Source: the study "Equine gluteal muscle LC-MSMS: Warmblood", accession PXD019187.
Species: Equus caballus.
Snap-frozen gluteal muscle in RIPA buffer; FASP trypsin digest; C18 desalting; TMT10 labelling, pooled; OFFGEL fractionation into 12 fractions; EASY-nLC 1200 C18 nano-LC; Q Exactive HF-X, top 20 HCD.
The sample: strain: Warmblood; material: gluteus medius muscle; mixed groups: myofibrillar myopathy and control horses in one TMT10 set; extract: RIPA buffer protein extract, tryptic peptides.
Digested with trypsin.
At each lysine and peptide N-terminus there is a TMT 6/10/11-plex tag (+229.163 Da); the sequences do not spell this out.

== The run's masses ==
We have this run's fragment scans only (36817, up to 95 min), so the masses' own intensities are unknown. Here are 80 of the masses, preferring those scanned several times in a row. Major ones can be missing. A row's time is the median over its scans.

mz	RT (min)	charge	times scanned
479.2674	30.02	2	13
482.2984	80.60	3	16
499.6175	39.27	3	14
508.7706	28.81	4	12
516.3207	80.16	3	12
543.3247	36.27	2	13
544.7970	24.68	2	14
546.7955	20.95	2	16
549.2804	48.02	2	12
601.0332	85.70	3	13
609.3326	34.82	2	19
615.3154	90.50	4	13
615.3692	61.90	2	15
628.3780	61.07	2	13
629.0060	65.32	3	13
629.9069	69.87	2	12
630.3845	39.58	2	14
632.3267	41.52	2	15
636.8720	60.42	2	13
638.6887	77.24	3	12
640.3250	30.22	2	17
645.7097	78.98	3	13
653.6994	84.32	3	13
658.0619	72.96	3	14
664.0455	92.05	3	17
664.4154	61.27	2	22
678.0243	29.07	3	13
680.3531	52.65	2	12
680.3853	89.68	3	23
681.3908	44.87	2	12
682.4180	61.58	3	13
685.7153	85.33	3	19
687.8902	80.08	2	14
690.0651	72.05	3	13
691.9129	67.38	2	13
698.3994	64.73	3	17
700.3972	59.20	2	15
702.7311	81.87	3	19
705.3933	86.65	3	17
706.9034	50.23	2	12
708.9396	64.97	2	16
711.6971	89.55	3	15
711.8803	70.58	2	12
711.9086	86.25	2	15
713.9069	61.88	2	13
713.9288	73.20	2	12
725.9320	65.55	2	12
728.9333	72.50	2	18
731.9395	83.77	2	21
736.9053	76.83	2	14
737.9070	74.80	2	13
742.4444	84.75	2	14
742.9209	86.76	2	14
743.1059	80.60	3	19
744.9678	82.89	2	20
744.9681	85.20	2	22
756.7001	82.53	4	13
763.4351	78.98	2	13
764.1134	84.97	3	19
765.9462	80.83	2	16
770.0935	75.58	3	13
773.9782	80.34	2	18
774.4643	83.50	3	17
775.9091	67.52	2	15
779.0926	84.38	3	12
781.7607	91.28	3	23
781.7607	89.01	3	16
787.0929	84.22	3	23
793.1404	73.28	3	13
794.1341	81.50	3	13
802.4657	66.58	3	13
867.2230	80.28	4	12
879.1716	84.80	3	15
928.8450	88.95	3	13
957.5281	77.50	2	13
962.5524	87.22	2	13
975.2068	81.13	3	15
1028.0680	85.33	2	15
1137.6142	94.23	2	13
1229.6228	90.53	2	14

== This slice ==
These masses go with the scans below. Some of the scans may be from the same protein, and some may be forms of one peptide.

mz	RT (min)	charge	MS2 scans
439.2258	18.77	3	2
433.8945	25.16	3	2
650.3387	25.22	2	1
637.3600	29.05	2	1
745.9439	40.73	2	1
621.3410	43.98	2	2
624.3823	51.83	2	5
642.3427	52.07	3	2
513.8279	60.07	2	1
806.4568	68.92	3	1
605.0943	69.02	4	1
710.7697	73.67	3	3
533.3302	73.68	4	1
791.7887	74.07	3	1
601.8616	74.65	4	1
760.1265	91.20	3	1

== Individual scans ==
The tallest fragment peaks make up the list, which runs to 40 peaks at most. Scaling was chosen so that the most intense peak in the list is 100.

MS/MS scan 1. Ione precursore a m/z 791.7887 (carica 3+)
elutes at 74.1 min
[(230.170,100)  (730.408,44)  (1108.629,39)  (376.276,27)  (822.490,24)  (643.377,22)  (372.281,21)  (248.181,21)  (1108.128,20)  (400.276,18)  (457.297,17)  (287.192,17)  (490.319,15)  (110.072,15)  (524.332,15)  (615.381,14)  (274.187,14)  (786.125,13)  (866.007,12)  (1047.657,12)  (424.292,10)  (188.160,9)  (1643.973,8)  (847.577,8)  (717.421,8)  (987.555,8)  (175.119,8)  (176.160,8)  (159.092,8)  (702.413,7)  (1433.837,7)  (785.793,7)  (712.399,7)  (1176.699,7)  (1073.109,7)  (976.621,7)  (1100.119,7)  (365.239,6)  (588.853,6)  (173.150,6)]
Fragment ions: 159.092 (W immonium), 230.170 (tag ion), 287.192 (b1), 372.281 (a2), 376.276 (y1), 400.276 (b2), 424.292 (y3^2), 457.297 (b3), 490.319 (y2), 524.332 (y5^2), 588.853 (y6^2), 615.381 (a4), 643.377 (b4), 702.413 (a5), 712.399 (b5-18), 717.421 (y9^2), 730.408 (b5), 785.793 (p-18^3), 786.125 (p-17^3), 822.490 (y11^2), 847.577 (y3), 866.007 (y12^2), 976.621 (y4), 987.555 (y14^2), 1047.657 (y5), 1176.699 (y6), 1433.837 (y9), 1643.973 (y11)
ID: GIGWSPLGSLEAEKNK
How sure: almost certain, 99%
Other candidates: none close
Source protein: Nebulin (NEB, F6U1P4)

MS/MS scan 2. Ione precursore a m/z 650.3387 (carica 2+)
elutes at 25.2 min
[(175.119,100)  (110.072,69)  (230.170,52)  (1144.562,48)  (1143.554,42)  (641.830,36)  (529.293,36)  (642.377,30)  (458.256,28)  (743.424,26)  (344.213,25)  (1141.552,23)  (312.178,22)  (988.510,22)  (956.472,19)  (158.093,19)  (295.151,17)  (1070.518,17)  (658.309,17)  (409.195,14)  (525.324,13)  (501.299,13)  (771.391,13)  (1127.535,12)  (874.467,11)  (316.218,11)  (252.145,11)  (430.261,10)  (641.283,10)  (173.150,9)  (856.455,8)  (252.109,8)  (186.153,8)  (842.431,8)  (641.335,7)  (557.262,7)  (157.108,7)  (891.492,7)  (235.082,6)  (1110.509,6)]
Fragment ions: 110.072 (H immonium), 157.108 (y1-18), 158.093 (y1-17), 175.119 (y1), 230.170 (tag ion), 252.109 (int. NH), 295.151 (y2-17), 312.178 (y2), 316.218 (a1), 344.213 (b1), 409.195 (y3-17), 430.261 (a2), 458.256 (b2), 501.299 (a3), 529.293 (b3), 557.262 (y4), 641.283 (y5-17), 641.335 (p-18^2), 641.830 (p-17^2), 642.377 (b4), 658.309 (y5), 743.424 (b5), 771.391 (y6), 842.431 (y7), 856.455 (b6-18), 874.467 (b6), 956.472 (y8), 988.510 (b7)
ID: NNAITMNHR
How sure: almost certain, 99%
Other candidates: none close
Source protein: Nebulin (NEB, F6U1P4)

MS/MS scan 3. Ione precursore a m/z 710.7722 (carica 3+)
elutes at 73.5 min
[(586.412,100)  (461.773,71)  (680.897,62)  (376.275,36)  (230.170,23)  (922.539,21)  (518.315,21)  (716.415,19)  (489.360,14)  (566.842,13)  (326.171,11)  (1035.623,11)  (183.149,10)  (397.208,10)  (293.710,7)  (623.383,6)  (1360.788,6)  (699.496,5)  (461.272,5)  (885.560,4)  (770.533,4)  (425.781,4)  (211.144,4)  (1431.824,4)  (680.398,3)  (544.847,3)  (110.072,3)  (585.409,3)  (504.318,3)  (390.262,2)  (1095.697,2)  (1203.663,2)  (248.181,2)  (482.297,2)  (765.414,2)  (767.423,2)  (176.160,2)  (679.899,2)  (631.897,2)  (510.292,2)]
Fragment ions: 183.149 (int. LP-28), 211.144 (int. LP), 230.170 (tag ion), 293.710 (y3^2), 326.171 (int. DLP), 376.275 (y1), 397.208 (int. PLDA), 461.773 (b4^2), 489.360 (y2), 510.292 (int. PLDAI), 518.315 (b5^2), 566.842 (b6^2), 586.412 (y3), 623.383 (b7^2), 680.897 (b8^2), 699.496 (y4), 716.415 (b9^2), 770.533 (y5), 885.560 (y6), 922.539 (b4), 1035.623 (b5), 1095.697 (y8), 1360.788 (b8), 1431.824 (b9)
ID: KGYDLPLDAIPIK
How sure: almost certain, 99%
Other candidates: none close
Source protein: Nebulin (NEB, F6U1P4)

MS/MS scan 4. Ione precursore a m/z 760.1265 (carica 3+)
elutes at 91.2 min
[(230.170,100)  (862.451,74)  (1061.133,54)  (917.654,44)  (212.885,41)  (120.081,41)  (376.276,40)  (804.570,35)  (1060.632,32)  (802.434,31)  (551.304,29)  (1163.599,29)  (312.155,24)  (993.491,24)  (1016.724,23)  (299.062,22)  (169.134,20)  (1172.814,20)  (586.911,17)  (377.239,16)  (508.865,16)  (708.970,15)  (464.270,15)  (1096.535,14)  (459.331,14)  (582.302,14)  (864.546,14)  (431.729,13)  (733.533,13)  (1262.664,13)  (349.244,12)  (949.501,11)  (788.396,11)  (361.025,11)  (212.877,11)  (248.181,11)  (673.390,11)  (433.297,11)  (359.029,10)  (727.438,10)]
Fragment ions: 120.081 (F immonium), 230.170 (tag ion), 312.155 (int. PVD), 349.244 (a1), 376.276 (y1), 377.239 (b1), 459.331 (y4^2), 464.270 (b2), 508.865 (y5^2), 551.304 (b3), 586.911 (y7^2), 708.970 (y9^2), 733.533 (y2), 804.570 (y3), 862.451 (b6), 864.546 (y12^2), 917.654 (y4), 993.491 (b7), 1016.724 (y5), 1163.599 (b9), 1172.814 (y7), 1262.664 (b10)
ID: FSSPVDMLGVVLAKK
How sure: almost certain, 99%
Other candidates: none close
Source protein: Nebulin (NEB, F6U1P4)

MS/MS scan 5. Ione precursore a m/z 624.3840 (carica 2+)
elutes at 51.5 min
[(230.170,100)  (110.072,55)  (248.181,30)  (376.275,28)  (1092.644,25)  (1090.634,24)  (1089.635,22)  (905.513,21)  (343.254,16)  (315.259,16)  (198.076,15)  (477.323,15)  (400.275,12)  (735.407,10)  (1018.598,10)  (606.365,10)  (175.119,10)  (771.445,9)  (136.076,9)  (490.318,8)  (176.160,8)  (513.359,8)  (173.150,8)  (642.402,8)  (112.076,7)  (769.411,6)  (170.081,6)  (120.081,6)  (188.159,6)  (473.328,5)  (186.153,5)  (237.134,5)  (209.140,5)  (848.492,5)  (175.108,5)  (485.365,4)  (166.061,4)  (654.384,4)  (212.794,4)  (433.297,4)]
Fragment ions: 230.170 (tag ion), 315.259 (a1), 343.254 (b1), 376.275 (y1), 400.275 (b2), 477.323 (y2), 485.365 (a3), 513.359 (b3), 606.365 (y3), 642.402 (b4), 735.407 (y4), 771.445 (b5), 848.492 (y5), 905.513 (y6)
ID: LGLEETK
How sure: almost certain, 99%
Other candidates: none close
Source protein: Nebulin (NEB, F6U1P4)

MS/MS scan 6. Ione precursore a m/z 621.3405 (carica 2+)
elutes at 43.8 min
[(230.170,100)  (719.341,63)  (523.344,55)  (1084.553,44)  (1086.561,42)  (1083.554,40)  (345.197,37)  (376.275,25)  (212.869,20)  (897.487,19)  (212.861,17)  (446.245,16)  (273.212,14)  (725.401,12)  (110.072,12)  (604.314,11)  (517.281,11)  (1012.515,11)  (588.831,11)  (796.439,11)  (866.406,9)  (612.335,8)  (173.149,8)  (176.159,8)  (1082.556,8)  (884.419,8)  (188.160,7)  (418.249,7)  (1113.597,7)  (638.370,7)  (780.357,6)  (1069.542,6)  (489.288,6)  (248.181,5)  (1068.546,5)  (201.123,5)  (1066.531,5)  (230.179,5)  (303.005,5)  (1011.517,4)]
Fragment ions: 230.170 (tag ion), 345.197 (b1), 376.275 (y1), 418.249 (a2), 446.245 (b2), 489.288 (a3), 517.281 (b3), 523.344 (y2), 604.314 (b4), 612.335 (p-18^2), 638.370 (y3), 719.341 (b5), 725.401 (y4), 796.439 (y5), 866.406 (b6), 897.487 (y6)
ID: DTASDFK
How sure: almost certain, 99%
Other candidates: none close
Source protein: Nebulin (NEB, F6U1P4)

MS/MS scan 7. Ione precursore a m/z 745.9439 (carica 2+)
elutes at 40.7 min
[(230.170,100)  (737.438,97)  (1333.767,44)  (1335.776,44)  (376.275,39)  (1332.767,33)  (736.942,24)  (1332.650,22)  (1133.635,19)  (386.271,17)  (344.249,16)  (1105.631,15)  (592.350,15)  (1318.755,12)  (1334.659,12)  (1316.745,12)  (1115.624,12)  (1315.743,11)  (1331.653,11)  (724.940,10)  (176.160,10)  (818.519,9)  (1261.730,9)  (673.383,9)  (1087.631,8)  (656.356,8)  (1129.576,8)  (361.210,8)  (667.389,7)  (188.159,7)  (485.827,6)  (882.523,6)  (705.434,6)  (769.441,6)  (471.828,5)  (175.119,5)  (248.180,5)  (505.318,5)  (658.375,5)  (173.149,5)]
Fragment ions: 230.170 (tag ion), 376.275 (y1), 386.271 (b1), 505.318 (y2), 592.350 (y3), 656.356 (b4-17), 673.383 (b4), 705.434 (y4), 736.942 (p-18^2), 737.438 (p-17^2), 769.441 (b5-17), 818.519 (y5), 882.523 (b6-17), 1087.631 (a8), 1105.631 (y8), 1115.624 (b8)
ID: RASEIISEK
How sure: almost certain, 99%
Other candidates: none close
Source protein: Nebulin (NEB, F6U1P4)

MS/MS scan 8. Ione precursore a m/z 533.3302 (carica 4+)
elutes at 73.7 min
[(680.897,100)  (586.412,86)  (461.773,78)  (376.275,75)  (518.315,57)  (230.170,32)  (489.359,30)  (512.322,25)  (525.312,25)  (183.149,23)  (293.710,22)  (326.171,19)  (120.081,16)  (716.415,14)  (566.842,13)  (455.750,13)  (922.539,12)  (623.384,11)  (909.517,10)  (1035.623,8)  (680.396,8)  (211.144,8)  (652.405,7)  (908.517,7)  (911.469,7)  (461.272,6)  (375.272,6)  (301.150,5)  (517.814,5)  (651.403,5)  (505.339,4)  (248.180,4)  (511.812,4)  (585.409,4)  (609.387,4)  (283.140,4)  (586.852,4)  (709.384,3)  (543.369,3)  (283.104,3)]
The same neutral mass as scan 3, in a different charge state and at about the same time. Shared peaks include that scan's b6^2, b7^2, b8^2, b9^2, y1, y2, y3 and y3^2.
Fragment ions: 183.149 (int. LP-28), 211.144 (int. LP), 230.170 (tag ion), 293.710 (y3^2), 326.171 (int. DLP), 376.275 (y1), 461.773 (b4^2), 489.359 (y2), 518.315 (b5^2), 566.842 (b6^2), 586.412 (y3), 623.384 (b7^2), 680.897 (b8^2), 716.415 (b9^2), 922.539 (b4), 1035.623 (b5)
ID: KGYDLPLDAIPIK
How sure: almost certain, 99%
Other candidates: none close
Source protein: Nebulin (NEB, F6U1P4)

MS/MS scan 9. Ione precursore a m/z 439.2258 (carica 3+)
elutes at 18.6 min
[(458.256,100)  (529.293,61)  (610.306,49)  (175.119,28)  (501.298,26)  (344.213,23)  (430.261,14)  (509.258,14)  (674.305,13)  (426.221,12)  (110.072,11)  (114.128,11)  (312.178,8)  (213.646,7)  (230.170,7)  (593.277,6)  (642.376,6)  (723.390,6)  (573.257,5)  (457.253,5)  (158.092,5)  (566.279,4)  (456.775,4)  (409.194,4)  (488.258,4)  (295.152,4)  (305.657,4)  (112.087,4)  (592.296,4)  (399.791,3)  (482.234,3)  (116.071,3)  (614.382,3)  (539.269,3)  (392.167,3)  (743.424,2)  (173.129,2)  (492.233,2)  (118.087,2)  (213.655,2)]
Compared with scan 2, the neutral mass is about 15.99 Da heavier. Recurring here: that scan's b1, b2, b3, b4, b5, y1 and y2. Moved by the same mass: scan 2's y4 to 573.257, y5 to 674.305.
Fragment ions: 110.072 (H immonium), 112.087 (R-17 immonium), 158.092 (y1-17), 175.119 (y1), 230.170 (tag ion), 295.152 (y2-17), 312.178 (y2), 344.213 (b1), 409.194 (y3-17), 426.221 (y3), 430.261 (a2), 458.256 (b2), 501.298 (a3), 509.258 (y4-64), 529.293 (b3), 573.257 (y4), 610.306 (y5-64), 614.382 (a4), 642.376 (b4), 674.305 (y5), 723.390 (y6-64), 743.424 (b5)
ID: NNAITM(ox)NHR
How sure: almost certain, 99%
Other candidates: none close
Source protein: Nebulin (NEB, F6U1P4)

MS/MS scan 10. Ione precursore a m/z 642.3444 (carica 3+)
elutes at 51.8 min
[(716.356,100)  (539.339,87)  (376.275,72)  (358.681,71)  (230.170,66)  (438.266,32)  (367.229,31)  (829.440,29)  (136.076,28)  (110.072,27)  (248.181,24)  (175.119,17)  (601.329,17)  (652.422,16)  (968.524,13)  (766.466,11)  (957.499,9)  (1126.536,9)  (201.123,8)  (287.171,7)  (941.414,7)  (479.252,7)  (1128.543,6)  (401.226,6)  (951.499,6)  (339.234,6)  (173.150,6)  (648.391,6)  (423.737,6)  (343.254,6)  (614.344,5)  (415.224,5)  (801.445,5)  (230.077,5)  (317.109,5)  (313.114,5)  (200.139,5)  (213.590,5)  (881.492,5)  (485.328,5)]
Fragment ions: 110.072 (H immonium), 136.076 (Y immonium), 230.077 (int. DN), 230.170 (tag ion), 317.109 (int. SDN), 339.234 (a1), 358.681 (b4^2), 367.229 (b1), 376.275 (y1), 415.224 (b5^2), 438.266 (b2), 479.252 (b6^2), 539.339 (y2), 601.329 (b3), 652.422 (y3), 716.356 (b4), 766.466 (y4), 801.445 (a5), 829.440 (b5), 881.492 (y5), 951.499 (y6-17), 957.499 (b6), 968.524 (y6)
ID: HAYDLQSDNLYK
How sure: almost certain, 99%
Other candidates: none close
Source protein: Nebulin (NEB, F6U1P4)

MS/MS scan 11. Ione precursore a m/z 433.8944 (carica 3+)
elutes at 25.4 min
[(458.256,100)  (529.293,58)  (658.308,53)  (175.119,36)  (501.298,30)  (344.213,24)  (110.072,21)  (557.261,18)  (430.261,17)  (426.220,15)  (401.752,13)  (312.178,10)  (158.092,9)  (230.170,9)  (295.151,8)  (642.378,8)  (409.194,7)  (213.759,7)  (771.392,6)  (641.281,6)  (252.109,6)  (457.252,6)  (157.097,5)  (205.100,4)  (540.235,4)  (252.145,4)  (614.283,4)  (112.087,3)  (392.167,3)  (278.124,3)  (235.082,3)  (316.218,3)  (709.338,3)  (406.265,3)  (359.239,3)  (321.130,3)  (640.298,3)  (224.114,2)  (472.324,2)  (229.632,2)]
The same neutral mass as scan 2, at another charge and at about the same time. Recurring here: that scan's b2, b3, b4, y1, y2, y4, y5 and y6.
Fragment ions: 110.072 (H immonium), 112.087 (R-17 immonium), 158.092 (y1-17), 175.119 (y1), 205.100 (y3-17^2), 224.114 (int. NH-28), 230.170 (tag ion), 252.109 (int. NH), 295.151 (y2-17), 312.178 (y2), 316.218 (a1), 344.213 (b1), 409.194 (y3-17), 426.220 (y3), 430.261 (a2), 458.256 (b2), 501.298 (a3), 529.293 (b3), 540.235 (y4-17), 557.261 (y4), 640.298 (y5-18), 641.281 (y5-17), 642.378 (b4), 658.308 (y5), 771.392 (y6)
ID: NNAITMNHR
How sure: almost certain, 99%
Other candidates: none close
Source protein: Nebulin (NEB, F6U1P4)

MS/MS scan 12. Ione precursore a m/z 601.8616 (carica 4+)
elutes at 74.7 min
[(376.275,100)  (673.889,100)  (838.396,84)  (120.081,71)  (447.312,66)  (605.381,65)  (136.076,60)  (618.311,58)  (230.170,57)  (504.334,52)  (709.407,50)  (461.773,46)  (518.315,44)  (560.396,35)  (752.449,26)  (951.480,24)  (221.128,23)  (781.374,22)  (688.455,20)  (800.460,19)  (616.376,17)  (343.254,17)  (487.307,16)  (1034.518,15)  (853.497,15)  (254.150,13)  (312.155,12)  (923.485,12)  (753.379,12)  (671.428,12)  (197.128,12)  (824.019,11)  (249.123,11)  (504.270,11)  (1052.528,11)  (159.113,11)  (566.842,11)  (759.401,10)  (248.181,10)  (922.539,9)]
Fragment ions: 136.076 (Y immonium), 197.128 (int. PV), 230.170 (tag ion), 312.155 (int. PVD), 376.275 (y1), 447.312 (y2), 461.773 (b4^2), 518.315 (b5^2), 560.396 (y3), 566.842 (b6^2), 616.376 (b7^2), 671.428 (y4-17), 673.889 (b8^2), 688.455 (y4), 709.407 (b9^2), 800.460 (b11-18^2), 922.539 (b4)
ID: KGYDLPVDAISVQLAK
How sure: almost certain, 99%
Other candidates: none close
Source protein: Nebulin (NEB, F6U1P4)

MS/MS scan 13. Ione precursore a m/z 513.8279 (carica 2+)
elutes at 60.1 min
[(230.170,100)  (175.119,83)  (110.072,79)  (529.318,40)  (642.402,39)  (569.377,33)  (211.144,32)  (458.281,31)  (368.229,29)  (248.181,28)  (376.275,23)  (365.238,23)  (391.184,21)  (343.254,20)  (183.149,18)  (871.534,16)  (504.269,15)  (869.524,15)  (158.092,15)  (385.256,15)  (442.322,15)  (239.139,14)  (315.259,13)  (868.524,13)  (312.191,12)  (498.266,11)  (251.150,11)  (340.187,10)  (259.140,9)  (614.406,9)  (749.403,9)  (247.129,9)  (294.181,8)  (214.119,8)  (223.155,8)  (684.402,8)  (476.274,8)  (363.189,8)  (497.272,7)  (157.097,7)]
Fragment ions: 158.092 (y1-17), 175.119 (y1), 230.170 (tag ion), 315.259 (a1), 343.254 (b1), 368.229 (y3-17), 385.256 (y3), 458.281 (b2), 529.318 (b3), 569.377 (y5), 614.406 (a4), 642.402 (b4), 684.402 (y6)
ID: LDAIPIR
How sure: almost certain, 99%
Other candidates: none close
Source protein: Nebulin (NEB, F6U1P4)

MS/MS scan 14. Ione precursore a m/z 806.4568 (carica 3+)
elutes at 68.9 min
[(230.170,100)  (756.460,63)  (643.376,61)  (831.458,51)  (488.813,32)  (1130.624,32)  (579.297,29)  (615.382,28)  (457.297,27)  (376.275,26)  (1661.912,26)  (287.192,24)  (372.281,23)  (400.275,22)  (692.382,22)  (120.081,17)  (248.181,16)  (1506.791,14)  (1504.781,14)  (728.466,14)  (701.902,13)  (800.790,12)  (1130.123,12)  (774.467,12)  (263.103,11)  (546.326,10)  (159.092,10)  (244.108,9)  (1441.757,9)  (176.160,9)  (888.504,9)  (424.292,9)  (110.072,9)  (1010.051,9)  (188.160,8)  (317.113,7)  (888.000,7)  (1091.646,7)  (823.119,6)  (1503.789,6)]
Fragment ions: 159.092 (W immonium), 230.170 (tag ion), 244.108 (int. GW), 287.192 (b1), 372.281 (a2), 376.275 (y1), 400.275 (b2), 424.292 (y3^2), 457.297 (b3), 488.813 (y4^2), 546.326 (y5^2), 615.382 (a4), 643.376 (b4), 701.902 (y8-18^2), 728.466 (a5), 756.460 (b5), 800.790 (p-17^3), 831.458 (y11^2), 888.000 (y12^2), 888.504 (y12^2+i), 1091.646 (y5), 1441.757 (b12), 1661.912 (y11)
ID: GIGWLPSGSLEDEKNK
How sure: almost certain, 99%
Other candidates: none close
Source protein: Nebulin (NEB, F6U1P4)

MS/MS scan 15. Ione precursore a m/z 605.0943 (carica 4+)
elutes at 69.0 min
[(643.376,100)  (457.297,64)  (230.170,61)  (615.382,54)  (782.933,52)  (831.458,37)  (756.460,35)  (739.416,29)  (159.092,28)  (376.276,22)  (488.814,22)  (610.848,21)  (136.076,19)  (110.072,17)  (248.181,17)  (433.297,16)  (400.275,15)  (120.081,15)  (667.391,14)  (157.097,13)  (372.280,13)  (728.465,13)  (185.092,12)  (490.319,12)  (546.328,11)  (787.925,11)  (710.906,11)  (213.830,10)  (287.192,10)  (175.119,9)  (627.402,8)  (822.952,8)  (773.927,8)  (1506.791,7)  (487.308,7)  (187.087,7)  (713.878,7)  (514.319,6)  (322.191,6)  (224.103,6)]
The same neutral mass as scan 14, at another charge and at about the same time. The peaks in common include scan 14's b2, b3, b4, b5, y1, y4^2, y5^2 and y11^2.
Fragment ions: 157.097 (int. PS-28), 159.092 (W immonium), 185.092 (int. PS), 230.170 (tag ion), 287.192 (b1), 372.280 (a2), 376.276 (y1), 400.275 (b2), 457.297 (b3), 487.308 (int. EK), 488.814 (y4^2), 490.319 (y2), 546.328 (y5^2), 610.848 (y6^2), 615.382 (a4), 643.376 (b4), 667.391 (y7^2), 710.906 (y8^2), 728.465 (a5), 739.416 (y9^2), 756.460 (b5), 773.927 (y10-18^2), 782.933 (y10^2), 822.952 (y11-17^2), 831.458 (y11^2)
ID: GIGWLPSGSLEDEKNK
How sure: almost certain, 99%
Other candidates: none close
Source protein: Nebulin (NEB, F6U1P4)

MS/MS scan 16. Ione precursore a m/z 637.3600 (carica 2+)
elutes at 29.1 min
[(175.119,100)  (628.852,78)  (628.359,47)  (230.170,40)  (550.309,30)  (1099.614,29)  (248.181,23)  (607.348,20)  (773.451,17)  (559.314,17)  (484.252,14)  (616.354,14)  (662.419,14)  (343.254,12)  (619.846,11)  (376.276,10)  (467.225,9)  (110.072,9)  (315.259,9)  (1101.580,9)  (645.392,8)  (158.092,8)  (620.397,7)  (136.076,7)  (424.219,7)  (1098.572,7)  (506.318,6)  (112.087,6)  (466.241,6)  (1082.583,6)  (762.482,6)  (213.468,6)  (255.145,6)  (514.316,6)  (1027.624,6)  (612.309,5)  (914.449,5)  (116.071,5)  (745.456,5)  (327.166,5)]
Fragment ions: 112.087 (R-17 immonium), 136.076 (Y immonium), 158.092 (y1-17), 175.119 (y1), 230.170 (tag ion), 315.259 (a1), 343.254 (b1), 466.241 (y7^2), 467.225 (y4-17), 484.252 (y4), 506.318 (b2), 550.309 (b7^2), 612.309 (y5), 628.359 (p-18^2), 628.852 (p-17^2), 645.392 (b3-17), 662.419 (b3), 773.451 (b4-17), 914.449 (y7-17), 1082.583 (b7-17), 1099.614 (b7)
ID: IYRQPPDR
How sure: almost certain, 99%
Other candidates: none close
Source protein: Nebulin (NEB, F6U1P4)

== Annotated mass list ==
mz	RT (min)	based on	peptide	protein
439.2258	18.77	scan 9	NNAITM(ox)NHR	NEB
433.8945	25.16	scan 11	NNAITMNHR	NEB
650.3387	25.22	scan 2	NNAITMNHR	NEB
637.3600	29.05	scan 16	IYRQPPDR	NEB
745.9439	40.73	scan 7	RASEIISEK	NEB
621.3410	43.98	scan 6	DTASDFK	NEB
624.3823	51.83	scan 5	LGLEETK	NEB
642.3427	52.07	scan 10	HAYDLQSDNLYK	NEB
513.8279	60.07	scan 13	LDAIPIR	NEB
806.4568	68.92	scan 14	GIGWLPSGSLEDEKNK	NEB
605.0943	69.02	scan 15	GIGWLPSGSLEDEKNK	NEB
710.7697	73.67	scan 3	KGYDLPLDAIPIK	NEB
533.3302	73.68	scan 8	KGYDLPLDAIPIK	NEB
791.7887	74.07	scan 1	GIGWSPLGSLEAEKNK	NEB
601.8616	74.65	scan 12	KGYDLPVDAISVQLAK	NEB
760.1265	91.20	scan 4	FSSPVDMLGVVLAKK	NEB

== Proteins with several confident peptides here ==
- Scans 1, 2, 3, 4, 5, 6, 7, 8, 9, 10, 11, 12, 13, 14, 15 and 16: 12 peptides of Nebulin (NEB, F6U1P4). These scans cover residues 2278-2293, 2417-2441, 2521-2533, 2596-2610, 2641-2652, 2660-2675, 2709-2717, 2756-2762, 2770-2776, 2783-2789 and 2928-2935 of its 8067 residues.